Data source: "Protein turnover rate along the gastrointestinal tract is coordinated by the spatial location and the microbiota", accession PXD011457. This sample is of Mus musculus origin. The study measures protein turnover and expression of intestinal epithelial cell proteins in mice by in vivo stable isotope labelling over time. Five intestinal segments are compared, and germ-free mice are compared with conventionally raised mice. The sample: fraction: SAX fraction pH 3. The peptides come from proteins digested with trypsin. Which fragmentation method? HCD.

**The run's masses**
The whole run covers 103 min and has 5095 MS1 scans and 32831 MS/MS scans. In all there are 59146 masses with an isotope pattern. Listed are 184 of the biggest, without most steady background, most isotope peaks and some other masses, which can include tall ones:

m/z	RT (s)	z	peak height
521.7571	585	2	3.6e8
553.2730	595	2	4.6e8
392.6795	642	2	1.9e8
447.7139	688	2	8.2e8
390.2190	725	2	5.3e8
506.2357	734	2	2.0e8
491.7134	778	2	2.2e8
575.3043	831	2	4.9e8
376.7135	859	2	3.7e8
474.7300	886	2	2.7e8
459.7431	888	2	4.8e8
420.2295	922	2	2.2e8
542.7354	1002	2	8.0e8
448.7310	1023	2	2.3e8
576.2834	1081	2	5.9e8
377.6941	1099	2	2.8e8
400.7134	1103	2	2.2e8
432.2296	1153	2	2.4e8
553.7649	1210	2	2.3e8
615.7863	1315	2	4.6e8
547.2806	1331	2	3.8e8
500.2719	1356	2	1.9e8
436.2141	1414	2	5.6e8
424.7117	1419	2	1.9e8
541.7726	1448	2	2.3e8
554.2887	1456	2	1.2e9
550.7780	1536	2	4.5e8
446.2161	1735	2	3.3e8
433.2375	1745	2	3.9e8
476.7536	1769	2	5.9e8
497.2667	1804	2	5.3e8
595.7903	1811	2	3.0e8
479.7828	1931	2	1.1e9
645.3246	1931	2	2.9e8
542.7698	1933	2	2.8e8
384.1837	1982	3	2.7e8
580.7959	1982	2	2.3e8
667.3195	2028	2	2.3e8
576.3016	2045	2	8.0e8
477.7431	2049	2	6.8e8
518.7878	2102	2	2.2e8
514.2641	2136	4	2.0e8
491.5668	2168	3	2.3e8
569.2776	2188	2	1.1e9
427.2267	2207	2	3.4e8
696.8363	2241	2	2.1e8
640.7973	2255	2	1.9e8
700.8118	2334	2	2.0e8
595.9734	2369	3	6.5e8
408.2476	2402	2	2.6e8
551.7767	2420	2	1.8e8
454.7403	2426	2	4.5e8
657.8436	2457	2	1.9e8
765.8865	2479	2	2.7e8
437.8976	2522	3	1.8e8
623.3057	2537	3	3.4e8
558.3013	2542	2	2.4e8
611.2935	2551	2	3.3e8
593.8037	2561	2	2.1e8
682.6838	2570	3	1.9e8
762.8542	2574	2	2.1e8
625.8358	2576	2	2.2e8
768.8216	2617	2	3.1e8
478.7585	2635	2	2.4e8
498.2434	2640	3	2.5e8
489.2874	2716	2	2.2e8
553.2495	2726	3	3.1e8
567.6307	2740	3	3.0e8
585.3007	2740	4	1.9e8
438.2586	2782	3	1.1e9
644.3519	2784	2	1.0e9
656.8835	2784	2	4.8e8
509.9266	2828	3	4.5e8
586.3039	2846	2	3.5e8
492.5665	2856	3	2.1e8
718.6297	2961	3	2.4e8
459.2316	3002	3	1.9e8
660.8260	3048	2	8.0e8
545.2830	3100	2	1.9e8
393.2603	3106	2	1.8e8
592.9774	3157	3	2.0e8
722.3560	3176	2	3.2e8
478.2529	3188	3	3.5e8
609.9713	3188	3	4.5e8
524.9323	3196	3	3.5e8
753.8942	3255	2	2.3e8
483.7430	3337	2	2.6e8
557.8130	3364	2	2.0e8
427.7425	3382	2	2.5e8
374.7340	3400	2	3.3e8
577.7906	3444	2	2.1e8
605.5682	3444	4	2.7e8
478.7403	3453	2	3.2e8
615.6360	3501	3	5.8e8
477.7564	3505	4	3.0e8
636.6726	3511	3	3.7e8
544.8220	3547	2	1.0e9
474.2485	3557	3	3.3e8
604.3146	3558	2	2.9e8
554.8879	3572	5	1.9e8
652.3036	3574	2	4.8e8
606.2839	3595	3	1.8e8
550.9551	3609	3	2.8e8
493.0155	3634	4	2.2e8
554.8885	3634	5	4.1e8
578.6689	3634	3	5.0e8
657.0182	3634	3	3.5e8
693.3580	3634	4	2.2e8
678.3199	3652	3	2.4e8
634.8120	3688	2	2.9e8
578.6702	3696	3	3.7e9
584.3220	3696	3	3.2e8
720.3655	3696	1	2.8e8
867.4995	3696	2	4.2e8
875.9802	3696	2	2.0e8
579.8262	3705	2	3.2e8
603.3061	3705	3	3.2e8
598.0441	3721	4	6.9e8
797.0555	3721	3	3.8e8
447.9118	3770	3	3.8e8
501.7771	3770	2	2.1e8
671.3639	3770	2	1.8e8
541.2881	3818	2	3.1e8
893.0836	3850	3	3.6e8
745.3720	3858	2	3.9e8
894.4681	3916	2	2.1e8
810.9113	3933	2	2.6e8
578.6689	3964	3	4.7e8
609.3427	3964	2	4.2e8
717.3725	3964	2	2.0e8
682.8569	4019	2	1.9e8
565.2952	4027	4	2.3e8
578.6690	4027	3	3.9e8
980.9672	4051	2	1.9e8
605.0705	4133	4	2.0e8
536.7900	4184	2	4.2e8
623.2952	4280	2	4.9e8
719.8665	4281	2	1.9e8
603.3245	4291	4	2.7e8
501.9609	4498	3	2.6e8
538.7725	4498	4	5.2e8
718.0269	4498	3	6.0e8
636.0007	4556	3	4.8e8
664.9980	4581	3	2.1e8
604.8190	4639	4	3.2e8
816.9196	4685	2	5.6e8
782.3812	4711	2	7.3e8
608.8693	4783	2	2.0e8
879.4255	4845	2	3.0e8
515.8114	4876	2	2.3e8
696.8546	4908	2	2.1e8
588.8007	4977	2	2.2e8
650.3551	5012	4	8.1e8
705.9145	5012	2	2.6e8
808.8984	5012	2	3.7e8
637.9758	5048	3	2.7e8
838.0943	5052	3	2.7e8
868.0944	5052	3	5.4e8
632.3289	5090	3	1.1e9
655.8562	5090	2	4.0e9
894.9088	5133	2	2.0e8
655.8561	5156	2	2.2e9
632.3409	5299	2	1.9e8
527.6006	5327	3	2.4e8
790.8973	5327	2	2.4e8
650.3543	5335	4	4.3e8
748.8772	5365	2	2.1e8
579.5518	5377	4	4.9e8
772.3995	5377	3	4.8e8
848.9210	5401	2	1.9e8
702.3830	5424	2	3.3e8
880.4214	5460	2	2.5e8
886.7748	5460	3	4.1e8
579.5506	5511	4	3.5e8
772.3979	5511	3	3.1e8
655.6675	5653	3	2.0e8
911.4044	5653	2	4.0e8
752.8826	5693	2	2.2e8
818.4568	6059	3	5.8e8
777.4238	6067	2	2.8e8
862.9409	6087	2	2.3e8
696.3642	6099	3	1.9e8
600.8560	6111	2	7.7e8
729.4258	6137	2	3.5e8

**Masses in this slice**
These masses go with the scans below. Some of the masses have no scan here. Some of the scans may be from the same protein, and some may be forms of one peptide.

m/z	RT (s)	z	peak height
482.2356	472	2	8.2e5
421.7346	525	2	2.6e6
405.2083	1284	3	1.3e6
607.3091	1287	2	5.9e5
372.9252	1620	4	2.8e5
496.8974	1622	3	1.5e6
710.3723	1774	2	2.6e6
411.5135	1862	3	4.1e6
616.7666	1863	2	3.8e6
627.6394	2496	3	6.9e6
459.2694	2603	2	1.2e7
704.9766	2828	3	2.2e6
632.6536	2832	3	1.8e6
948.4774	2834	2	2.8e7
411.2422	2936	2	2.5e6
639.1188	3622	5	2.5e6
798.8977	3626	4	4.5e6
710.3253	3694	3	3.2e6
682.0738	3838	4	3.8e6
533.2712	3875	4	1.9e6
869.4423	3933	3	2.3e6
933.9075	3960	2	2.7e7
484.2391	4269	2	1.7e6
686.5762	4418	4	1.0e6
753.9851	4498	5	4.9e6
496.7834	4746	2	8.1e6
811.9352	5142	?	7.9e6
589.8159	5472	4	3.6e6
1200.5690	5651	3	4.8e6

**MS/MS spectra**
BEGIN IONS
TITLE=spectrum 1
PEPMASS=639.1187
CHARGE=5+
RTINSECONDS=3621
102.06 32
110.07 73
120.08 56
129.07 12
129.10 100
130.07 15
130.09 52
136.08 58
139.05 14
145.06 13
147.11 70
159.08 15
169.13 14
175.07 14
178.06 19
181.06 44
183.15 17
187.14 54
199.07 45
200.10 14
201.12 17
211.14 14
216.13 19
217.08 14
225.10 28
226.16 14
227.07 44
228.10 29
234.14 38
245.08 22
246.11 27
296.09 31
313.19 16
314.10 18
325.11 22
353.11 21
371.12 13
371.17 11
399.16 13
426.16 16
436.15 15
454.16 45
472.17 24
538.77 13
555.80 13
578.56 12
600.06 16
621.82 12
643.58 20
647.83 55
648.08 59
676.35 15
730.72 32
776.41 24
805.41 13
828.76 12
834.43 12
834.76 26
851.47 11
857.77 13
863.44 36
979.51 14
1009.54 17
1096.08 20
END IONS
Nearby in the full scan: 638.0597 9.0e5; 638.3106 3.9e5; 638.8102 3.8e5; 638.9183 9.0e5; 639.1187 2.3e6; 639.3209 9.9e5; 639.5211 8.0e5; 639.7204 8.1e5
Interpreted peaks: y1 at 147.11, y2 at 234.14, y8 at 851.47, y10 at 1009.54, y11^2 at 555.80, y21^3 at 730.72, y22^3 at 776.41, y23^3 at 805.41, y24^3 at 834.43, y25^3 at 863.44, b2 at 245.08, y1-H2O at 129.10, y1-NH3 at 130.09, y2-H2O at 216.13, b2-H2O at 227.07, b3-H2O at 314.10, b4-H2O at 371.12, b5-H2O at 472.17, a1 at 102.06, a2 at 217.08, internal-SGT-H2O at 228.10, internal-SGT at 246.11, internal-SSSH at 399.16, Imm-H at 110.07, Imm-F at 120.08, y24^3 13C at 834.76
Putative peptide: EDSGTISSSHSTLSRSFLSTTSAGRFGSLSK isolated at M+1
Est. probability: 90%
Alternative assignments: nothing close
From: Ankyrin repeat and SAM domain-containing protein 4B (Anks4b, Q8K3X6)

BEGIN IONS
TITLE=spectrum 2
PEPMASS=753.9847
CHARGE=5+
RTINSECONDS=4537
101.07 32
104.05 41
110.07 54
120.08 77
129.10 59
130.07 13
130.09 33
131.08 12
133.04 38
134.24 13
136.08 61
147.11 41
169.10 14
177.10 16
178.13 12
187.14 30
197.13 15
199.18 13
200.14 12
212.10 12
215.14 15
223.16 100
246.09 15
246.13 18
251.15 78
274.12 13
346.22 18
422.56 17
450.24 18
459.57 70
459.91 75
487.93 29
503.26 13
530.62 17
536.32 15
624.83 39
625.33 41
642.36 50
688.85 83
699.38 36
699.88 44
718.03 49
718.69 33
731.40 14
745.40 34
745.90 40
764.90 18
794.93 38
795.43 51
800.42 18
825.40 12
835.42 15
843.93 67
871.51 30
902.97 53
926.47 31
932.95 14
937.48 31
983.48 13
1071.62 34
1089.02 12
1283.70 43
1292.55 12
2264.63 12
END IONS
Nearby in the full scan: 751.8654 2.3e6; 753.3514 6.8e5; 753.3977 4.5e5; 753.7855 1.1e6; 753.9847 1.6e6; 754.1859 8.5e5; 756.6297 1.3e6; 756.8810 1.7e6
Interpreted peaks: y1 at 147.11, y2^2 at 131.08, y6 at 503.26, y9 at 871.51, y11 at 1071.62, y11^2 at 536.32, y13 at 1283.70, y13^2 at 642.36, y14^2 at 699.38, y15^2 at 764.90, y16^2 at 800.42, y17^2 at 843.93, b2 at 251.15, b11^2 at 624.83, b12^2 at 688.85, b12^3 at 459.57, b13^2 at 745.40, b14^2 at 794.93, b16^2 at 902.97, y1-H2O at 129.10, y1-NH3 at 130.09, y17-NH3^2 at 835.42, b3-H2O at 346.22, a2 at 223.16, internal-IT-CO at 187.14, internal-IT-H2O at 197.13, internal-NP at 212.10, internal-IT at 215.14, internal-MN at 246.09, internal-C[Carbamidomethyl]I-CO at 246.13, internal-C[Carbamidomethyl]I at 274.12, Imm-Q at 101.07, Imm-M at 104.05, Imm-H at 110.07, Imm-C(cam) at 133.04, b12^3 13C at 459.91, b11^2 13C at 625.33, y14^2 13C at 699.88, b13^2 13C at 745.90, b14^2 13C at 795.43
Putative peptide: HIITTTRSHSNQLVTDC[Carbamidomethyl]ISAMNPDTVLRVGGAGNK isolated at M+2
Est. probability: 90%
Alternative assignments: nothing close
From: 3'(2'),5'-bisphosphate nucleotidase 1 (Bpnt1, Q9Z0S1)

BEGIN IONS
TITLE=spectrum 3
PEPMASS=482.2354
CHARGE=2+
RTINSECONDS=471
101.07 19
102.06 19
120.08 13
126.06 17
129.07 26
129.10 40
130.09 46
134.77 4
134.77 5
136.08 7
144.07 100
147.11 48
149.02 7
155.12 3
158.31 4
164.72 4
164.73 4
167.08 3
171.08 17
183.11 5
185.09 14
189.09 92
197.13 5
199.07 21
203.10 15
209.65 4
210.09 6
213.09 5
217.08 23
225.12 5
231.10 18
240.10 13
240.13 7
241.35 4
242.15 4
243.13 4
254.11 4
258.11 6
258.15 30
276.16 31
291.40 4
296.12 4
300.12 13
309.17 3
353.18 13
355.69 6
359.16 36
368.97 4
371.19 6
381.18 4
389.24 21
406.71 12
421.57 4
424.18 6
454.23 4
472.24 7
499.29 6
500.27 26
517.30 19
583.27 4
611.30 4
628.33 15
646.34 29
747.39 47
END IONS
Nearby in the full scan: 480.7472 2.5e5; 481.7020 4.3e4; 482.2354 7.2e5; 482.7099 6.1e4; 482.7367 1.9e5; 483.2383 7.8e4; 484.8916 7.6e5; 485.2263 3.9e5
Interpreted peaks: y1 at 147.11, y2 at 276.16, y3 at 389.24, y4 at 517.30, y5 at 646.34, y6 at 747.39, b2 at 217.08, y1-H2O at 129.10, y1-NH3 at 130.09, y2-H2O at 258.15, y4-H2O at 499.29, y4-NH3 at 500.27, y5-H2O at 628.33, b2-H2O at 199.07, b3-H2O at 300.12, a2 at 189.09, internal-TT-H2O at 185.09, internal-TT at 203.10, internal-TE-H2O at 213.09, internal-LE-H2O at 225.12, internal-TE at 231.10, internal-EQ-H2O at 240.10, internal-QL at 242.15, internal-LE at 243.13, internal-EQ at 258.11, internal-EQL-H2O at 353.18, internal-TEQ at 359.16, internal-EQL at 371.19, internal-TEQL at 472.24, Imm-Q at 101.07, Imm-E at 102.06
Putative peptide: DTTEQLEK
Est. probability: 99%
Alternative assignments: nothing close
From: Ankyrin repeat and SAM domain-containing protein 4B (Anks4b, Q8K3X6)

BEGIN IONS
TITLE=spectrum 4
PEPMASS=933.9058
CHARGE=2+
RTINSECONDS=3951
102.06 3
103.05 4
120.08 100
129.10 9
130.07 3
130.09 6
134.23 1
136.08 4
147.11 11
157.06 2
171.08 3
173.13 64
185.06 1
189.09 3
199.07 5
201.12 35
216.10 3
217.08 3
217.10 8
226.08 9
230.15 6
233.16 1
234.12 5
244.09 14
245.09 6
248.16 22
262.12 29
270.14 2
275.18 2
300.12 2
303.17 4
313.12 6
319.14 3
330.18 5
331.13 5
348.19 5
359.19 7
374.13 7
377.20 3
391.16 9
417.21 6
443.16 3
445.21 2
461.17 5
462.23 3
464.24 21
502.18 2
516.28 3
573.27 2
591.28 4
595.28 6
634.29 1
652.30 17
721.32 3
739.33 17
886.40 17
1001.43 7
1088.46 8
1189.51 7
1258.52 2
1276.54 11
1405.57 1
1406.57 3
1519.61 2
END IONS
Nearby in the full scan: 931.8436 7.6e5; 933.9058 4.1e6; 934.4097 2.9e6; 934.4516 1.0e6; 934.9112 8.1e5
Interpreted peaks: y1 at 147.11, y2 at 248.16, y3 at 377.20, y4 at 464.24, y5 at 595.28, y6 at 652.30, y7 at 739.33, y8 at 886.40, y9 at 1001.43, y10 at 1088.46, y11 at 1189.51, y12 at 1276.54, y13 at 1405.57, b2 at 201.12, b3 at 348.19, b4 at 462.23, b5 at 591.28, y1-H2O at 129.10, y1-NH3 at 130.09, y2-H2O at 230.15, y3-H2O at 359.19, y6-H2O at 634.29, y7-H2O at 721.32, y12-H2O at 1258.52, b3-H2O at 330.18, b4-NH3 at 445.21, b5-H2O at 573.27, a2 at 173.13, internal-ST-H2O at 171.08, internal-ST at 189.09, internal-ES-H2O at 199.07, internal-NE-CO at 216.10, internal-ES at 217.08, internal-NE-H2O at 226.08, internal-FN-CO at 234.12, internal-NE at 244.09, internal-FN at 262.12, internal-NES-H2O at 313.12, internal-NES at 331.13, internal-FNE at 391.16, Imm-E at 102.06, Imm-F at 120.08
Putative peptide: SLFNESTSDFSGMSETK
Est. probability: 99%
Alternative assignments: nothing close
From: Serpin B5 (Serpinb5, P70124)

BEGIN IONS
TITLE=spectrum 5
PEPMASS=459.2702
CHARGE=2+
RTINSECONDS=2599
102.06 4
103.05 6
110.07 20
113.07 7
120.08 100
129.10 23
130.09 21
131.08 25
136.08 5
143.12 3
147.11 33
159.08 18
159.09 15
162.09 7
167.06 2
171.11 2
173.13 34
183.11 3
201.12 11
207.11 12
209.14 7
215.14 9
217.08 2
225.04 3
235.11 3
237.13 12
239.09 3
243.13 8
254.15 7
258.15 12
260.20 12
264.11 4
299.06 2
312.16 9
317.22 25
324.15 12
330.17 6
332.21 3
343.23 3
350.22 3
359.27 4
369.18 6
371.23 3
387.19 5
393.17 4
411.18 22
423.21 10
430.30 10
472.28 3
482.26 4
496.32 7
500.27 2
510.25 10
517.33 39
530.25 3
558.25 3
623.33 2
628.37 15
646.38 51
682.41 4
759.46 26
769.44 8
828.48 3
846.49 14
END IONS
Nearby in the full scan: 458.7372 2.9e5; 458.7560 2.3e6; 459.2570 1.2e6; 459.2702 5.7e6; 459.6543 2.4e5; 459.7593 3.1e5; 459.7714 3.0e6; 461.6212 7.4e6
Interpreted peaks: y1 at 147.11, y2 at 260.20, y3 at 317.22, y4 at 430.30, y5 at 517.33, y6 at 646.38, y7 at 759.46, y8 at 846.49, b2 at 159.08, y1-H2O at 129.10, y1-NH3 at 130.09, y6-H2O at 628.37, y7-H2O^2 at 371.23, y8-H2O at 828.48, b3-H2O at 254.15, a2 at 131.08, internal-SLG at 258.15, internal-SLE-H2O at 312.16, internal-SLE at 330.17, internal-ESLG at 387.19, Imm-E at 102.06
Putative peptide: ASLESLGLK
Est. probability: 99%
Alternative assignments: nothing close
From: Serpin B5 (Serpinb5, P70124)
Further peaks fit a co-eluting peptide: FSWHVIK, 2+, precursor 458.76. Ions: b2 at 235.11, y3 at 359.27, y4 at 496.32, b4 at 558.25, y5 at 682.41, y6 at 769.44

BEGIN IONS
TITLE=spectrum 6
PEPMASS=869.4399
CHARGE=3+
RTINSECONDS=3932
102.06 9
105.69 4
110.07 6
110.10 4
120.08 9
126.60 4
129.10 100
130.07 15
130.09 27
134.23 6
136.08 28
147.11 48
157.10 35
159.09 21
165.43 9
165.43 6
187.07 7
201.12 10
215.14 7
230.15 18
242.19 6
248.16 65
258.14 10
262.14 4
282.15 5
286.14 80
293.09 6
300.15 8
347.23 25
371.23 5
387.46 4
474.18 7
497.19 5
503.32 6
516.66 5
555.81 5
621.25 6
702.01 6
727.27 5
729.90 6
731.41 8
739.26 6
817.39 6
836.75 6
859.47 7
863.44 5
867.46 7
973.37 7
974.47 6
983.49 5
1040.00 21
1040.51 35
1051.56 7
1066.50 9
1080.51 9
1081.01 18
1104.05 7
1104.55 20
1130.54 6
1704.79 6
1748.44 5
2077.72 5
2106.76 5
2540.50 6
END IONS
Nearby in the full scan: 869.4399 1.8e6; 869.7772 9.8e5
Interpreted peaks: y1 at 147.11, y2 at 248.16, y3 at 347.23, y5 at 503.32, y8 at 731.41, y10 at 859.47, y17^2 at 867.46, y20^2 at 1040.00, y21^2 at 1104.05, b2 at 157.10, b3 at 286.14, b14^2 at 817.39, b21^2 at 1080.51, y1-NH3 at 130.09, y2-H2O at 230.15, y4-NH3^2 at 215.14, a2 at 129.10, a3 at 258.14, precursor-NH3^3 at 863.44, internal-GE at 187.07, internal-IS at 201.12, internal-LK at 242.19, internal-GEL-H2O at 282.15, internal-GEL at 300.15, internal-ELK at 371.23, internal-KDDD at 474.18, Imm-E at 102.06, Imm-F at 120.08, y20^2 13C at 1040.51, b21^2 13C at 1081.01, y21^2 13C at 1104.55
Putative peptide: VGELKDDDFERISELGAGNGGVVTK isolated at M+1
Est. probability: 90%
Alternative assignments: nothing close
From: Dual specificity mitogen-activated protein kinase kinase 2 (Map2k2, Q63932)

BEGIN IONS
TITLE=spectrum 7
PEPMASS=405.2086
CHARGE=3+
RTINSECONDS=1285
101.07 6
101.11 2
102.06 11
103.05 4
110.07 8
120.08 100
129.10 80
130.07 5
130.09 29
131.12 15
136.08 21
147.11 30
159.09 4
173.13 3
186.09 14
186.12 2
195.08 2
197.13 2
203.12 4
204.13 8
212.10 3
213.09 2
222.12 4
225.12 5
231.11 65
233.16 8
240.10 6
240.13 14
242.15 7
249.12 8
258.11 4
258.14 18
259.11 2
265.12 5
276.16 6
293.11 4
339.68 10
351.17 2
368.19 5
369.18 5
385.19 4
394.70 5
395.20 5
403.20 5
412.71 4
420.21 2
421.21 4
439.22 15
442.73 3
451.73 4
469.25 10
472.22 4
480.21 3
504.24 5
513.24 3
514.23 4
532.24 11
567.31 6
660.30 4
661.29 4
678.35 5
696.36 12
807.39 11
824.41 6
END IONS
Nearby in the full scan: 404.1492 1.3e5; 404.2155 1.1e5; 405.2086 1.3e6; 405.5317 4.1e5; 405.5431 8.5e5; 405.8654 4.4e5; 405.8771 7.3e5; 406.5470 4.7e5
Interpreted peaks: y1 at 147.11, y2 at 276.16, y3 at 439.22, y4 at 567.31, y5 at 696.36, y6 at 824.41, y6^2 at 412.71, y7^2 at 469.25, y1-H2O at 129.10, y1-NH3 at 130.09, y2-H2O at 258.14, y3-H2O at 421.21, y5-H2O at 678.35, y5-H2O^2 at 339.68, y6-NH3 at 807.39, b2-H2O at 259.11, a1 at 102.06, a2 at 249.12, internal-QE-H2O at 240.10, internal-LQ at 242.15, internal-QE at 258.11, internal-YE-CO at 265.12, internal-YE at 293.11, Imm-Q at 101.07, Imm-K at 101.11, Imm-F at 120.08, Imm-Y at 136.08
Putative peptide: EFLQEKYEK
Est. probability: 99%
Alternative assignments: nothing close
From: Arf-GAP domain and FG repeat-containing protein 1 (Agfg1, Q8K2K6) (or a close relative)

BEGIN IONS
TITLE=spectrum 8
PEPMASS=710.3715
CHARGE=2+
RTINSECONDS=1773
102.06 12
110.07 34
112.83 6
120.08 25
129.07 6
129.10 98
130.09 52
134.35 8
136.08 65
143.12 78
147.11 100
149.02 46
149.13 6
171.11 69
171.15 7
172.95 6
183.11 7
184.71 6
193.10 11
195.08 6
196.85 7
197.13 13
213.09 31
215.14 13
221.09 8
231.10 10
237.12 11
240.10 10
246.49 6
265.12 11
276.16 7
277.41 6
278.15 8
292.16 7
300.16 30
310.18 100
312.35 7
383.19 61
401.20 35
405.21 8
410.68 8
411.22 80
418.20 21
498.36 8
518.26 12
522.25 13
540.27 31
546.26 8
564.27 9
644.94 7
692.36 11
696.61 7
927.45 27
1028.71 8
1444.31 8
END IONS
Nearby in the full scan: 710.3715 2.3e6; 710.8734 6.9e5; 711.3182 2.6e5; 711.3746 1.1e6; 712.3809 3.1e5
Interpreted peaks: nothing assigned
Putative peptide: unassigned

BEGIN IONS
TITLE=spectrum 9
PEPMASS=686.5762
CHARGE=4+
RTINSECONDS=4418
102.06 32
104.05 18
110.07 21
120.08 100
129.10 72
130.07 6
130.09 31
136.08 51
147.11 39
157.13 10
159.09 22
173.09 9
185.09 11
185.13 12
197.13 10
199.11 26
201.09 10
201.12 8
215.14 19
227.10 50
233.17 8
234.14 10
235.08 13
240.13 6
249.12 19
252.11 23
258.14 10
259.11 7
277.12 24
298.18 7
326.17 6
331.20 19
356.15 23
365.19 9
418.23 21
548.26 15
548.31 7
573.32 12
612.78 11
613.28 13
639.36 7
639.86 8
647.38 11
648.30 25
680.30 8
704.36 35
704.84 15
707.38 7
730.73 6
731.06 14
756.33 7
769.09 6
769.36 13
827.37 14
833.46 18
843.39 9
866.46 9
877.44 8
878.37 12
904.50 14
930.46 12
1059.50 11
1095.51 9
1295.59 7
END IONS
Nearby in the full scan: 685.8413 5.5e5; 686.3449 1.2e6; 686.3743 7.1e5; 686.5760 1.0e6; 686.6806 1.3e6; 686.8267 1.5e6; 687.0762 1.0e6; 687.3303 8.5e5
Interpreted peaks: y1 at 147.11, y2 at 234.14, y3 at 331.20, y4 at 418.23, y8 at 877.44, y10 at 1095.51, y10^2 at 548.26, y11^2 at 612.78, y12 at 1295.59, y12^2 at 648.30, y13^2 at 704.84, y14^2 at 769.36, b5 at 573.32, b6 at 704.36, b8 at 930.46, b9 at 1059.50, y1-H2O at 129.10, y1-NH3 at 130.09, internal-PEE at 356.15, Imm-E at 102.06, Imm-M at 104.05, Imm-F at 120.08, y11^2 13C at 613.28
Putative peptide: KLTTEMPEEFEIAESMSRTDSPSK
Est. probability: 99%
Alternative assignments: nothing close
From: Tight junction protein ZO-3 (Tjp3, Q9QXY1)
Further peaks fit a co-eluting peptide: NHIEDFAPEVAWVTRSGK, 3+, precursor 686.01. Ions: b2 at 252.11, b3 at 365.19, y5 at 548.31, y6 at 647.38, b6 at 756.33, b7 at 827.37, y7 at 833.46, y8 at 904.50

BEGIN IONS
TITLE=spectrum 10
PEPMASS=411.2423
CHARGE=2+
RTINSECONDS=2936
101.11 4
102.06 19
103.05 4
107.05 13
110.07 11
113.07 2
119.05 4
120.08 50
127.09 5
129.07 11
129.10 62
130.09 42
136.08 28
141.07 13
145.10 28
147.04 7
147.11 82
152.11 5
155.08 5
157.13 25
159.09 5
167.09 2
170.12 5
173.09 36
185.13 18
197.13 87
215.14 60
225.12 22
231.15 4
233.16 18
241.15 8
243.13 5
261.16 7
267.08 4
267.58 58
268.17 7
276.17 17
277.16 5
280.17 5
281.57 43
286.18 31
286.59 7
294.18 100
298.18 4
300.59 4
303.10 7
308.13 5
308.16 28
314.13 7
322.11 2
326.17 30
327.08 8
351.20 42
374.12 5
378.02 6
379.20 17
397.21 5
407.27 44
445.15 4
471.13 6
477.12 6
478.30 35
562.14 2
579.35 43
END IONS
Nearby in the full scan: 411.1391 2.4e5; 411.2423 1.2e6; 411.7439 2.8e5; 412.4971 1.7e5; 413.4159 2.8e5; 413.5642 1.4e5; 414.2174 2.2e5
Interpreted peaks: y1 at 147.11, y2 at 294.18, y3 at 407.27, y4 at 478.30, y5 at 579.35, b2 at 243.13, y1-H2O at 129.10, y1-NH3 at 130.09, y2-H2O at 276.17, y2-NH3 at 277.16, b2-H2O at 225.12, b3-H2O at 326.17, b4-H2O at 397.21, a1 at 102.06, a2 at 215.14, internal-TA-CO at 145.10, internal-TA-H2O at 155.08, internal-AL-CO at 157.13, internal-TA at 173.09, internal-AL at 185.13, internal-LF-CO at 233.16, internal-LF at 261.16, internal-LTA-H2O at 268.17, internal-LTA at 286.18, Imm-K at 101.11, Imm-F at 120.08
Putative peptide: ELTALFK
Est. probability: 98%
Alternative assignments: nothing close
From: Arf-GAP with SH3 domain, ANK repeat and PH domain-containing protein 2 (Asap2, Q7SIG6)

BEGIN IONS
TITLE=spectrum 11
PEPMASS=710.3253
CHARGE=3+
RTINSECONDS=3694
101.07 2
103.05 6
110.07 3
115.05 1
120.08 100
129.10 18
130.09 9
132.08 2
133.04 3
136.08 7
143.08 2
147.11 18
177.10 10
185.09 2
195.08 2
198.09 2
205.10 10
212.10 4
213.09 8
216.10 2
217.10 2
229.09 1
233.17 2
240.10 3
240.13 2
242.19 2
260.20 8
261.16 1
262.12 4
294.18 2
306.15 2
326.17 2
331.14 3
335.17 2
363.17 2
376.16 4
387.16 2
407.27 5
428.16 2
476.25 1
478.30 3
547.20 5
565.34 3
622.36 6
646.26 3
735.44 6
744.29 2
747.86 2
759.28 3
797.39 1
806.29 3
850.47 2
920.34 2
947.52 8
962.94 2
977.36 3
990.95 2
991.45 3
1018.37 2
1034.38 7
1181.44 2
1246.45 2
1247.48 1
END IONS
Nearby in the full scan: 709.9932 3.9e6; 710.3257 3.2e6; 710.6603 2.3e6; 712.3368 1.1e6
Interpreted peaks: y1 at 147.11, y2 at 260.20, y3 at 407.27, y4 at 478.30, y5 at 565.34, y6 at 622.36, y7 at 735.44, y8 at 850.47, y9 at 947.52, y18^2 at 990.95, b2 at 205.10, b3 at 262.12, b4 at 376.16, b10 at 1181.44, y1-H2O at 129.10, y1-NH3 at 130.09, y2-H2O at 242.19, a2 at 177.10, internal-GG at 115.05, internal-DP-CO at 185.09, internal-GSA-H2O at 198.09, internal-DP at 213.09, internal-GSA at 216.10, internal-GGN at 229.09, internal-FL-CO at 233.17, internal-FL at 261.16, internal-SAF at 306.15, internal-PDL at 326.17, internal-GSAF at 363.17, internal-RDD at 387.16, internal-C[Carbamidomethyl]RDD at 547.20, Imm-F at 120.08, Imm-C(cam) at 133.04, y18^2 13C at 991.45
Putative peptide: FGGNC[Carbamidomethyl]VC[Carbamidomethyl]RDDPDLGSAFLK isolated at M+1
Est. probability: 99%
Alternative assignments: nothing close
From: Arf-GAP with SH3 domain, ANK repeat and PH domain-containing protein 2 (Asap2, Q7SIG6)

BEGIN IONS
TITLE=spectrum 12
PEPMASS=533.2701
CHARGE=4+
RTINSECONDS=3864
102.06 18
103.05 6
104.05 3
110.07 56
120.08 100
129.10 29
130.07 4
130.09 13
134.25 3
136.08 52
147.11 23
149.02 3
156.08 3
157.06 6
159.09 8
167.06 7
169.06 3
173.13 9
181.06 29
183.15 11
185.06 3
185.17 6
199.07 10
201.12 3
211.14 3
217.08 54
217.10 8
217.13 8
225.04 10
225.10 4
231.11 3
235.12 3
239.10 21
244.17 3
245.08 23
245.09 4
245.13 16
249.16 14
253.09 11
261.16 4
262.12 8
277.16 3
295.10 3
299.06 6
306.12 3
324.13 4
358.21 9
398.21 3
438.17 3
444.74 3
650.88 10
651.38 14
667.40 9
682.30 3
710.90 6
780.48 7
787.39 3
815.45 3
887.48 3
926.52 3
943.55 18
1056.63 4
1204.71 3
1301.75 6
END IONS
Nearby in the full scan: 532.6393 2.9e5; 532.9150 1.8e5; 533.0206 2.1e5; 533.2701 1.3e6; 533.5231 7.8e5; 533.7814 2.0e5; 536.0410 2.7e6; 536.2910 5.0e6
Interpreted peaks: y1 at 147.11, y2 at 261.16, y3 at 398.21, y5 at 667.40, y6 at 780.48, y7 at 943.55, y8 at 1056.63, y10^2 at 650.88, b2 at 245.08, y1-H2O at 129.10, y1-NH3 at 130.09, y7-NH3 at 926.52, y11-NH3^2 at 710.90, a2 at 217.08, internal-PF-CO at 217.13, internal-DH-CO at 225.10, internal-HP at 235.12, internal-PF at 245.13, internal-IY-CO at 249.16, internal-DH at 253.09, internal-FN at 262.12, internal-IY at 277.16, internal-ADH at 324.13, internal-PFI at 358.21, internal-NADH at 438.17, Imm-E at 102.06, Imm-H at 110.07, Imm-F at 120.08, Imm-Y at 136.08, y10^2 13C at 651.38
Putative peptide: DEFNADHPFIYIIRHNK isolated at M+1
Est. probability: 99%
Alternative assignments: nothing close
From: Serpin B5 (Serpinb5, P70124)

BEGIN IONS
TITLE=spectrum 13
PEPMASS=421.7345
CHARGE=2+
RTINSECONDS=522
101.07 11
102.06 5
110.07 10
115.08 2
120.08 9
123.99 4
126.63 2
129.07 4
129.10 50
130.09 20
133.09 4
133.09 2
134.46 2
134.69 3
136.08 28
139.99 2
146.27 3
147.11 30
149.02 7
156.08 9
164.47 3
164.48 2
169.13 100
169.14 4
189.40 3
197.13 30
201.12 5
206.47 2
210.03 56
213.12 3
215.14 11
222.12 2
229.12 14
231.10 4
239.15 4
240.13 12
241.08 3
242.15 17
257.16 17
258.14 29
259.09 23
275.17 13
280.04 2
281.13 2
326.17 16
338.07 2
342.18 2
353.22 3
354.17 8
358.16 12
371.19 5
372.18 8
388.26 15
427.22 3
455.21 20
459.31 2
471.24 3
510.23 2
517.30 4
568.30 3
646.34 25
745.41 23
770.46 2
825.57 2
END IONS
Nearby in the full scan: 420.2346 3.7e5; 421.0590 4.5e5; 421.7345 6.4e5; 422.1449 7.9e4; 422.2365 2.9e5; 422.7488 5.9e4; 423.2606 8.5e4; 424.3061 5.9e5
Interpreted peaks: y1 at 147.11, y2 at 275.17, y3 at 388.26, y4 at 517.30, y5 at 646.34, y6 at 745.41, b2 at 197.13, b3 at 326.17, b4 at 455.21, b5 at 568.30, y1-H2O at 129.10, y1-NH3 at 130.09, y2-H2O at 257.16, y2-NH3 at 258.14, a2 at 169.13, a4 at 427.22, internal-VE-CO at 201.12, internal-VE at 229.12, internal-EE-CO at 231.10, internal-EE-H2O at 241.08, internal-LQ at 242.15, internal-EE at 259.09, internal-EEL-H2O at 354.17, internal-VEE at 358.16, internal-ELQ at 371.19, internal-EEL at 372.18, internal-VEEL at 471.24, Imm-Q at 101.07, Imm-E at 102.06
Putative peptide: PVEELQK
Est. probability: 99%
Alternative assignments: nothing close
From: Normal mucosa of esophagus-specific gene 1 protein (Nmes1, Q810Q5)

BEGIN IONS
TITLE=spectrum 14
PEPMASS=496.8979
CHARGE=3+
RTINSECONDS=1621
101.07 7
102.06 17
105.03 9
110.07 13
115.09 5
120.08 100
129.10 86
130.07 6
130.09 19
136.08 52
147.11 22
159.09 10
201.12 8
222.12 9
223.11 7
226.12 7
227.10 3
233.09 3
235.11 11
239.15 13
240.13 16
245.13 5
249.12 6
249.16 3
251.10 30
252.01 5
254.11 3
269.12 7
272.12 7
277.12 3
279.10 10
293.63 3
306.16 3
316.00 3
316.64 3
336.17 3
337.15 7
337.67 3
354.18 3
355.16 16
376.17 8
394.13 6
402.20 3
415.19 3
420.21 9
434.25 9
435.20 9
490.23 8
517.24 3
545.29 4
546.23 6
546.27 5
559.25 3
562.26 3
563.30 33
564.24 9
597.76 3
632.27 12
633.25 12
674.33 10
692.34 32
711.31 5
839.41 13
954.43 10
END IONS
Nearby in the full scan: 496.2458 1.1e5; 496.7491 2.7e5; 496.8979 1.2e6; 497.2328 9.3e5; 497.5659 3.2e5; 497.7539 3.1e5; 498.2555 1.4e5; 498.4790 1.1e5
Interpreted peaks: y1 at 147.11, y3 at 434.25, y4 at 563.30, y5 at 692.34, y6 at 839.41, y6^2 at 420.21, y7 at 954.43, y8^2 at 559.25, y1-H2O at 129.10, y1-NH3 at 130.09, y4-H2O at 545.29, y4-NH3 at 546.27, y5-H2O at 674.33, y5-H2O^2 at 337.67, b2-H2O at 239.15, b2-NH3 at 240.13, b2-H2O^2 at 120.08, b3-H2O at 354.18, b3-NH3 at 355.16, b4-H2O at 517.24, b5-H2O at 632.27, b5-NH3 at 633.25, b5-H2O^2 at 316.64, b9-NH3^2 at 597.76, a1 at 101.07, internal-FE-CO at 249.12, internal-DY-CO at 251.10, internal-FE at 277.12, internal-DY at 279.10, internal-DYD at 394.13, internal-EER at 415.19, internal-EERM at 546.23, internal-FEER at 562.26, Imm-E at 102.06, Imm-Y at 136.08
Putative peptide: QKDYDFEERMK
Est. probability: 99%
Alternative assignments: nothing close
From: Zinc finger matrin-type protein 2 (Zmat2, Q9CPW7)

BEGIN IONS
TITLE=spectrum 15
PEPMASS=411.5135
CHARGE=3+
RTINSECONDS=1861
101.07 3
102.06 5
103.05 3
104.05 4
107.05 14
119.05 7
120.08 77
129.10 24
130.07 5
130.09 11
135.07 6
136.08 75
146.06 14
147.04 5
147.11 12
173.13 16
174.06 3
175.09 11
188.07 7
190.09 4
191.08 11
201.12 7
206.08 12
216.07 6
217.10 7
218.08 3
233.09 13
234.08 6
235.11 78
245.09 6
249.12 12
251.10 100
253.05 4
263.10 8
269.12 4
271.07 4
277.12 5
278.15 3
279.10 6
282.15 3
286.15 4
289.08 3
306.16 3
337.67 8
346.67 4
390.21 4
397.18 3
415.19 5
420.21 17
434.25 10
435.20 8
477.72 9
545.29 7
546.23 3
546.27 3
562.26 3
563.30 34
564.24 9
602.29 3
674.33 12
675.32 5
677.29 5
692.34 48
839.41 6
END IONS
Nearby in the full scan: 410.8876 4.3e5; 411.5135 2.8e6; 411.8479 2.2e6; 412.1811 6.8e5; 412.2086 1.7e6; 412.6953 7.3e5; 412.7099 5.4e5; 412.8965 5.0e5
Against scan 14, the neutral mass is about 256.15 Da lighter. Shared peaks include scan 14's y1, y3, y4, y5, y6 and y6^2.
Interpreted peaks: y1 at 147.11, y2 at 278.15, y3 at 434.25, y4 at 563.30, y4^2 at 282.15, y5 at 692.34, y5^2 at 346.67, y6 at 839.41, y6^2 at 420.21, y7^2 at 477.72, b2 at 279.10, y1-H2O at 129.10, y1-NH3 at 130.09, y4-H2O at 545.29, y4-NH3 at 546.27, y5-H2O at 674.33, y5-NH3 at 675.32, y5-H2O^2 at 337.67, a2 at 251.10, internal-DF-CO at 235.11, internal-FE-CO at 249.12, internal-DF at 263.10, internal-FE at 277.12, internal-ER at 286.15, internal-EER-H2O at 397.18, internal-EER at 415.19, internal-EERM at 546.23, internal-FEER at 562.26, Imm-E at 102.06, Imm-M at 104.05, Imm-F at 120.08, Imm-Y at 136.08
Putative peptide: DYDFEERMK
Est. probability: 99%
Alternative assignments: nothing close
From: Zinc finger matrin-type protein 2 (Zmat2, Q9CPW7)

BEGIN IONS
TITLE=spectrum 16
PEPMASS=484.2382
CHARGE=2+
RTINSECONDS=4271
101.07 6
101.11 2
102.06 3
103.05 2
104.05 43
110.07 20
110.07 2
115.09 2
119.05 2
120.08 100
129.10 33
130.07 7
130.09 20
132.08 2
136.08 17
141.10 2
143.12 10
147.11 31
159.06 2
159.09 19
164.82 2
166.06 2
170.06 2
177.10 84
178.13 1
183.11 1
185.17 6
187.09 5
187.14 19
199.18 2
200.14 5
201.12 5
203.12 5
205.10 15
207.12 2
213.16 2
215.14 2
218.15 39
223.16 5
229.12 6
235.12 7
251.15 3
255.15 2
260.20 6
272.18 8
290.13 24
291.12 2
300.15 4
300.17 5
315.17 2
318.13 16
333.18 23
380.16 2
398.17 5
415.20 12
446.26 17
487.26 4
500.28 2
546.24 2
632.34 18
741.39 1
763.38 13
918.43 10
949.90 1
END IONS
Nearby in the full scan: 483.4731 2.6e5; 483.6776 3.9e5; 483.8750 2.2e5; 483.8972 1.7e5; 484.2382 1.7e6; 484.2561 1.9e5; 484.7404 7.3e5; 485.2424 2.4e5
Interpreted peaks: y1 at 147.11, y2 at 218.15, y3 at 333.18, y4 at 446.26, y5 at 632.34, y6 at 763.38, b2 at 205.10, y1-H2O at 129.10, y1-NH3 at 130.09, y2-H2O at 200.14, y2-NH3 at 201.12, y3-H2O at 315.17, b2-H2O at 187.09, b3-H2O at 318.13, a2 at 177.10, internal-LD at 229.12, internal-WL-CO at 272.18, internal-LDA at 300.15, internal-WL at 300.17, internal-WLD at 415.20, internal-MWLD at 546.24, Imm-K at 101.11, Imm-M at 104.05, Imm-F at 120.08, Imm-W at 159.09
Putative peptide: GFMWLDAK
Est. probability: 99%
Alternative assignments: nothing close
From: Sodium/hydrogen exchanger 8 (Slc9a8, Q8R4D1)

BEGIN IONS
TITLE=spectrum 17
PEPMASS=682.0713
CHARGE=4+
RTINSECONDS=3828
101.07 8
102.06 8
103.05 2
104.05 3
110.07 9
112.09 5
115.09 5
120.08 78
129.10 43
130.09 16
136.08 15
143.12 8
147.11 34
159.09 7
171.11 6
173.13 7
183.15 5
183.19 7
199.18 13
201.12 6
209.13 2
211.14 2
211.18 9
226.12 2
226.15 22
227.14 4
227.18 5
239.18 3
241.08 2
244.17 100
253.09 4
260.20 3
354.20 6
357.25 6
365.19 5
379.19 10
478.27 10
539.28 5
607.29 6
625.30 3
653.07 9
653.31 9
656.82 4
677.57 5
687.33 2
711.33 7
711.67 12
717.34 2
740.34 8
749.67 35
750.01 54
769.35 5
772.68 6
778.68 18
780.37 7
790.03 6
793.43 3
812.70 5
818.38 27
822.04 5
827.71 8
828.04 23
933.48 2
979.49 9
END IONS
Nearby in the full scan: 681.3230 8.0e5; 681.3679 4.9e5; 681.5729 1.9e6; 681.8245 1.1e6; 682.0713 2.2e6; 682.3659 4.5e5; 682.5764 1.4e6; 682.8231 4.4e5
Interpreted peaks: y1 at 147.11, y2 at 244.17, y4 at 478.27, y22^4 at 653.07, b7^2 at 379.19, b11^2 at 607.29, b12^2 at 656.82, b14^3 at 539.28, b16^3 at 625.30, b18^3 at 711.33, b19^3 at 749.67, b20^3 at 778.68, b21^3 at 827.71, y1-H2O at 129.10, y1-NH3 at 130.09, y2-H2O at 226.15, y2-NH3 at 227.14, b7-NH3 at 740.34, precursor-NH3^4 at 677.57, Imm-Q at 101.07, Imm-E at 102.06, Imm-M at 104.05, Imm-R-NH3 at 112.09, Imm-F at 120.08, y22^4 13C at 653.31, b18^3 13C at 711.67, b19^3 13C at 750.01, b21^3 13C at 828.04
Putative peptide: DGRSGQRPVMEVFREEEEDSFPK isolated at M+1
Est. probability: 90%
Alternative assignments: nothing close
From: Ankyrin repeat and SAM domain-containing protein 4B (Anks4b, Q8K3X6)

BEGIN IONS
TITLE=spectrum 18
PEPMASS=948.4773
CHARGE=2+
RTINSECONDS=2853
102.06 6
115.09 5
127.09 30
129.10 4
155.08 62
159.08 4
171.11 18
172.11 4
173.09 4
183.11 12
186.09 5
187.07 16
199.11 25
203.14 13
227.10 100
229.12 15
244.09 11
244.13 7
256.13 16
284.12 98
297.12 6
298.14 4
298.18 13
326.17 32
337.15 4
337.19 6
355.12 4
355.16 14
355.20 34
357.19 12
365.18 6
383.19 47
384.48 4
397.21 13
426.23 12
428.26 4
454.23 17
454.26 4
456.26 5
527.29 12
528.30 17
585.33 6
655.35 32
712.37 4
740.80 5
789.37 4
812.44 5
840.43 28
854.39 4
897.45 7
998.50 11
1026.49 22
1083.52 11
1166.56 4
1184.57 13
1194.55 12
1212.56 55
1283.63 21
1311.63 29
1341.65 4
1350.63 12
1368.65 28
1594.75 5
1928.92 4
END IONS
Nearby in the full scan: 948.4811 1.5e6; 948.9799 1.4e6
Interpreted peaks: y2 at 203.14, y5 at 528.30, y6 at 585.33, b3 at 357.19, b4 at 456.26, b5 at 527.29, b6 at 655.35, b7 at 712.37, b8 at 840.43, b9 at 897.45, b10 at 1026.49, b11 at 1083.52, b12 at 1212.56, b13 at 1311.63, b14 at 1368.65, b16 at 1594.75, b12-H2O at 1194.55, b14-H2O at 1350.63, a1 at 102.06, a2 at 173.09, a4 at 428.26, a8 at 812.44, a10 at 998.50, a12 at 1184.57, a13 at 1283.63, internal-GEG at 244.09, internal-GPE at 284.12, internal-PEV at 326.17, internal-EVGP at 383.19, internal-PEVA at 397.21
Putative peptide: EARVAQGQGEGEVGPEVAL
Est. probability: 99%
Alternative assignments: nothing close
From: NADH dehydrogenase [ubiquinone] 1 beta subcomplex subunit 7 (Ndufb7, Q9CR61)

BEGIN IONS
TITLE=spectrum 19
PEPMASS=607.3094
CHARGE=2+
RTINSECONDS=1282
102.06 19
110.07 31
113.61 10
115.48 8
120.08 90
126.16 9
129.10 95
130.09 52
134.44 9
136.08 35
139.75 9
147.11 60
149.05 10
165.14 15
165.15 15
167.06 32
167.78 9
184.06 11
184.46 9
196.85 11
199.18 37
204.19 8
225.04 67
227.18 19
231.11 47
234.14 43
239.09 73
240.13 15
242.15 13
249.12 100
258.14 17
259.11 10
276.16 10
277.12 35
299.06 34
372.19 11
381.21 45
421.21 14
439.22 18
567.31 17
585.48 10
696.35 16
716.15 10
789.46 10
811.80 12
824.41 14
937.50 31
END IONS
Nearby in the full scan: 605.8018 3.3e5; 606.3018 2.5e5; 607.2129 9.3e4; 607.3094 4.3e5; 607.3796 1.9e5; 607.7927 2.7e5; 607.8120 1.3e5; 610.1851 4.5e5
The same neutral mass as scan 7, in a different charge state and at about the same time. Shared peaks include scan 7's y1, y2, y3, y4, y5 and y6.
Interpreted peaks: y1 at 147.11, y2 at 276.16, y3 at 439.22, y4 at 567.31, y5 at 696.35, y6 at 824.41, y7 at 937.50, b2 at 277.12, y1-H2O at 129.10, y1-NH3 at 130.09, y2-H2O at 258.14, y3-H2O at 421.21, b2-H2O at 259.11, b3-H2O at 372.19, a1 at 102.06, a2 at 249.12, internal-LQ at 242.15, Imm-F at 120.08, Imm-Y at 136.08
Putative peptide: EFLQEKYEK
Est. probability: 99%
Alternative assignments: nothing close
From: Arf-GAP domain and FG repeat-containing protein 1 (Agfg1, Q8K2K6) (or a close relative)

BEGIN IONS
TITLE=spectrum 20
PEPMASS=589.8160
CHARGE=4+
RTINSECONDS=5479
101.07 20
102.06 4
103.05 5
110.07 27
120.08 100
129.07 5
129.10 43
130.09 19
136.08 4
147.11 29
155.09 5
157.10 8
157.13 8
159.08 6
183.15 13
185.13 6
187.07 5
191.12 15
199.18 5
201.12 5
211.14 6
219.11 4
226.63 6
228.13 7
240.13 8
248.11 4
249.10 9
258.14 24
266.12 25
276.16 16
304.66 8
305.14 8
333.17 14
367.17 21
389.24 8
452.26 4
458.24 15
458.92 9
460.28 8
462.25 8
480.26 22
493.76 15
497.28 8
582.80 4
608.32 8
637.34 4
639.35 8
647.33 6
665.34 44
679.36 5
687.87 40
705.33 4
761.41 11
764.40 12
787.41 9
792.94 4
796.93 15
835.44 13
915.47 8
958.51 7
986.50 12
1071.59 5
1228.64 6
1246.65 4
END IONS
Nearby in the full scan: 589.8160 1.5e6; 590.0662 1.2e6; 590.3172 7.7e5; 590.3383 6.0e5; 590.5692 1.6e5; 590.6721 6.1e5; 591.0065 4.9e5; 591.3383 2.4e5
Interpreted peaks: y1 at 147.11, y2 at 276.16, y3 at 389.24, y4 at 460.28, y10^2 at 582.80, y11^2 at 639.35, y12^2 at 687.87, y12^3 at 458.92, y13^2 at 761.41, y14^2 at 796.93, b2 at 266.12, b3 at 367.17, b4 at 480.26, b5 at 608.32, b5^2 at 304.66, b6 at 665.34, b6^2 at 333.17, b7 at 764.40, b8 at 835.44, y1-H2O at 129.10, y1-NH3 at 130.09, y2-H2O at 258.14, y12-NH3^2 at 679.36, b2-H2O at 248.11, b2-NH3 at 249.10, b4-H2O at 462.25, b6-H2O at 647.33, a4 at 452.26, a6 at 637.34, internal-GV at 157.10, internal-AL-CO at 157.13, internal-DA-CO at 159.08, internal-PI-CO at 183.15, internal-AL at 185.13, internal-DA at 187.07, internal-AF-CO at 191.12, internal-IS at 201.12, internal-PI at 211.14, internal-AF at 219.11, internal-GVA at 228.13, Imm-Q at 101.07, Imm-E at 102.06, Imm-H at 110.07, Imm-F at 120.08
Putative peptide: HQTLQGVAFPISRDAFQALEK
Est. probability: 99%
Alternative assignments: nothing close
From: Twinfilin-1 (Twf1, Q91YR1)

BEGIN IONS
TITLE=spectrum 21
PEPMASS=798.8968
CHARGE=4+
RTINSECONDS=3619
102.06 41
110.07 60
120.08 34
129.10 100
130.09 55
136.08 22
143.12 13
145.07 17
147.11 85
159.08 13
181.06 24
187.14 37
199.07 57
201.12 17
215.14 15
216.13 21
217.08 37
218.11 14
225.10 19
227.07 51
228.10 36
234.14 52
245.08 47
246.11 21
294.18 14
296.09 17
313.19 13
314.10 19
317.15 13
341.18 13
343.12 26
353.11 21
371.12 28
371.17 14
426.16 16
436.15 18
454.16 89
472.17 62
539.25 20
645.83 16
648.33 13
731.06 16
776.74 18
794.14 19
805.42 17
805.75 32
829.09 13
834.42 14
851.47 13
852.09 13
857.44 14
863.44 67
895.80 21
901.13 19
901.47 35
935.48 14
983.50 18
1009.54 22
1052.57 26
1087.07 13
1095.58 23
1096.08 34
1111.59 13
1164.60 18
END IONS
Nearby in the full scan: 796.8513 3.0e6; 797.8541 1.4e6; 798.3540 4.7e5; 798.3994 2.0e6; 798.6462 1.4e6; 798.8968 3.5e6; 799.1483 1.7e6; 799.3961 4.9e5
Interpreted peaks: y1 at 147.11, y2 at 234.14, y8 at 851.47, y10 at 1009.54, y21^2 at 1095.58, y23^3 at 805.42, y24^3 at 834.42, y25^3 at 863.44, y26^3 at 901.13, b2 at 245.08, y1-H2O at 129.10, y1-NH3 at 130.09, y2-H2O at 216.13, y21-NH3^2 at 1087.07, b2-H2O at 227.07, b3-H2O at 314.10, b4-H2O at 371.12, b5-H2O at 472.17, a1 at 102.06, a2 at 217.08, precursor-NH3^4 at 794.14, internal-GT at 159.08, internal-TI-CO at 187.14, internal-IS at 201.12, internal-TI at 215.14, internal-SH at 225.10, internal-SGT-H2O at 228.10, internal-SGT at 246.11, internal-TSAG at 317.15, Imm-H at 110.07, Imm-F at 120.08, y23^3 13C at 805.75, y26^3 13C at 901.47, y21^2 13C at 1096.08
Putative peptide: EDSGTISSSHSTLSRSFLSTTSAGRFGSLSK isolated at M+2
Est. probability: 90%
Alternative assignments: nothing close
From: Ankyrin repeat and SAM domain-containing protein 4B (Anks4b, Q8K3X6)

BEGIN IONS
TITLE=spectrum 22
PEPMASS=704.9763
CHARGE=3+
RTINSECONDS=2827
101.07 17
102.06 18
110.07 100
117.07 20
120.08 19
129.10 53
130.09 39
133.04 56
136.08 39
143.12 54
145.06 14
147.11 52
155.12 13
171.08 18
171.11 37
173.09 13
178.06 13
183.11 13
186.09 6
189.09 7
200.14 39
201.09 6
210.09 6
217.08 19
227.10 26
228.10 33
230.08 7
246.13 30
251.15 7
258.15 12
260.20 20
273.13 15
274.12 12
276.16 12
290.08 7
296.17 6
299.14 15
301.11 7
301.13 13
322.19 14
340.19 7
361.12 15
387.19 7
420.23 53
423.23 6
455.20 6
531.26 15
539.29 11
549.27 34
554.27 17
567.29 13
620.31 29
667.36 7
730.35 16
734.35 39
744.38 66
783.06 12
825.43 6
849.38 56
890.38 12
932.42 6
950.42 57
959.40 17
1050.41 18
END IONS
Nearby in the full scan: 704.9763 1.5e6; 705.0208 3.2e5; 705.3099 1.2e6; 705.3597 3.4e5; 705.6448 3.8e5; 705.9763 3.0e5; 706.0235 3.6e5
Interpreted peaks: y1 at 147.11, y2 at 260.20, y3 at 420.23, y4 at 549.27, y5 at 620.31, y6 at 734.35, y7 at 849.38, y8 at 950.42, b2 at 145.06, b6 at 567.29, b7 at 730.35, b8 at 890.38, b9 at 1050.41, y1-H2O at 129.10, y1-NH3 at 130.09, y4-H2O at 531.26, y8-H2O at 932.42, b3-H2O at 228.10, b4-H2O at 299.14, a2 at 117.07, a6 at 539.29, internal-ST-H2O at 171.08, internal-TA at 173.09, internal-NA at 186.09, internal-ST at 189.09, internal-AE at 201.09, internal-TD at 217.08, internal-DN at 230.08, internal-C[Carbamidomethyl]L-CO at 246.13, internal-LH at 251.15, internal-HY-CO at 273.13, internal-C[Carbamidomethyl]L at 274.12, internal-EC[Carbamidomethyl] at 290.08, internal-DNA at 301.11, internal-HY at 301.13, internal-ALH at 322.19, internal-AEC[Carbamidomethyl] at 361.12, internal-TALH at 423.23, Imm-E at 102.06, Imm-H at 110.07, Imm-C(cam) at 133.04, Imm-Y at 136.08
Putative peptide: GSTALHYC[Carbamidomethyl]C[Carbamidomethyl]LTDNAEC[Carbamidomethyl]LK
Est. probability: 99%
Alternative assignments: nothing close
From: Arf-GAP with SH3 domain, ANK repeat and PH domain-containing protein 2 (Asap2, Q7SIG6)

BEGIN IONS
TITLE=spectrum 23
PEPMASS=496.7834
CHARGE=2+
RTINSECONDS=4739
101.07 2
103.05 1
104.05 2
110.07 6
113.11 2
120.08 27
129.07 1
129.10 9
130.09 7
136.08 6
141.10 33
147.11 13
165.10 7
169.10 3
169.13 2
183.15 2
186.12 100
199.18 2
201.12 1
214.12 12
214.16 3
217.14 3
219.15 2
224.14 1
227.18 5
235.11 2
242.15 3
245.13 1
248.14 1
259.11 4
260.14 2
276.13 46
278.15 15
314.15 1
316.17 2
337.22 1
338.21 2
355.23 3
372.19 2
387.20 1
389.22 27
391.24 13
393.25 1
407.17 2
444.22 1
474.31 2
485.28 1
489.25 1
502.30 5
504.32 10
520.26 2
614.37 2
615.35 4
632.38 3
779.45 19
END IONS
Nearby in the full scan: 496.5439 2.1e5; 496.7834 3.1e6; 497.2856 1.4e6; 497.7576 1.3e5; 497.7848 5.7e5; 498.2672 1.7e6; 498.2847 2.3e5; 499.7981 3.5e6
Interpreted peaks: y1 at 147.11, y2 at 278.15, y3 at 391.24, y4 at 504.32, y5 at 632.38, y6 at 779.45, b2 at 214.12, b4 at 489.25, y1-H2O at 129.10, y1-NH3 at 130.09, y2-H2O at 260.14, y5-NH3 at 615.35, a2 at 186.12, internal-IL-CO at 199.18, internal-QI-CO at 214.16, internal-LM-CO at 217.14, internal-IL at 227.18, internal-QI at 242.15, internal-LM at 245.13, internal-FQ-CO at 248.14, internal-FQ at 276.13, internal-QIL at 355.23, internal-FQI at 389.22, internal-FQIL at 502.30, Imm-Q at 101.07, Imm-M at 104.05, Imm-F at 120.08
Putative peptide: [Carbamidomethyl]-GVFQILMK
Est. probability: 75%
Alternative assignments: nothing close
From: Normal mucosa of esophagus-specific gene 1 protein (Nmes1, Q810Q5), if the peptide is right

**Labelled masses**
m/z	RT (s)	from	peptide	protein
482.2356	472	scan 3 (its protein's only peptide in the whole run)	DTTEQLEK	Anks4b (rests on one peptide)
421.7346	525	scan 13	PVEELQK	Nmes1
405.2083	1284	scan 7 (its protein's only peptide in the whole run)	EFLQEKYEK	Agfg1 (or a close relative) (rests on one peptide)
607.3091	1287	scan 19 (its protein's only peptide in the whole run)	EFLQEKYEK	Agfg1 (or a close relative) (rests on one peptide)
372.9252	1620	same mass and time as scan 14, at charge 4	QKDYDFEERMK	Zmat2
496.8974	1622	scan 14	QKDYDFEERMK	Zmat2
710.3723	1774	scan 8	no label	-
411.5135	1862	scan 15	DYDFEERMK	Zmat2
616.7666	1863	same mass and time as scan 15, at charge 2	DYDFEERMK	Zmat2
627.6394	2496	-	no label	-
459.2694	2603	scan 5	ASLESLGLK	Serpinb5
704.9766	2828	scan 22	GSTALHYC[Carbamidomethyl]C[Carbamidomethyl]LTDNAEC[Carbamidomethyl]LK	Asap2
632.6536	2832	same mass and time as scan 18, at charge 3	EARVAQGQGEGEVGPEVAL	Ndufb7
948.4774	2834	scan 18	EARVAQGQGEGEVGPEVAL	Ndufb7
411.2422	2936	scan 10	ELTALFK	Asap2
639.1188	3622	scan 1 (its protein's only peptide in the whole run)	EDSGTISSSHSTLSRSFLSTTSAGRFGSLSK isolated at M+1	Anks4b (rests on one peptide)
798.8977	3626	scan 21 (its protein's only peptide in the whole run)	EDSGTISSSHSTLSRSFLSTTSAGRFGSLSK isolated at M+2	Anks4b (rests on one peptide)
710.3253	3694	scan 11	FGGNC[Carbamidomethyl]VC[Carbamidomethyl]RDDPDLGSAFLK isolated at M+1	Asap2
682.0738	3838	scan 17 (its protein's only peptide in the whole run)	DGRSGQRPVMEVFREEEEDSFPK isolated at M+1	Anks4b (rests on one peptide)
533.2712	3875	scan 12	DEFNADHPFIYIIRHNK isolated at M+1	Serpinb5
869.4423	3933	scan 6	VGELKDDDFERISELGAGNGGVVTK isolated at M+1	Map2k2
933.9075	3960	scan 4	SLFNESTSDFSGMSETK	Serpinb5
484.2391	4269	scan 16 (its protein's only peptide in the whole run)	GFMWLDAK	Slc9a8 (rests on one peptide)
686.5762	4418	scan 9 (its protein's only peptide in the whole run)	KLTTEMPEEFEIAESMSRTDSPSK	Tjp3 (rests on one peptide)
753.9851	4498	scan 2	HIITTTRSHSNQLVTDC[Carbamidomethyl]ISAMNPDTVLRVGGAGNK isolated at M+2	Bpnt1
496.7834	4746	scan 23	[Carbamidomethyl]-GVFQILMK (uncertain)	Nmes1, if the peptide is right
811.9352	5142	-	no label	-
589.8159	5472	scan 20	HQTLQGVAFPISRDAFQALEK	Twf1
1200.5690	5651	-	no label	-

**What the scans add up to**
- Scans 1, 3, 17 and 21: 3 peptides of Ankyrin repeat and SAM domain-containing protein 4B (Anks4b, Q8K3X6). These scans cover residues 168-198 and 213-243 of its 423 residues.
- Scans 4, 5 and 12: 3 peptides of Serpin B5 (Serpinb5, P70124). These scans cover residues 286-311 and 346-362 of its 375 residues.
- Scans 10, 11 and 22: 3 peptides of Arf-GAP with SH3 domain, ANK repeat and PH domain-containing protein 2 (Asap2, Q7SIG6). These scans cover residues 82-100, 107-113 and 624-641 of its 958 residues.
- Scans 14 and 15: 2 peptides of Zinc finger matrin-type protein 2 (Zmat2, Q9CPW7). These scans cover residues 137-147 of its 199 residues.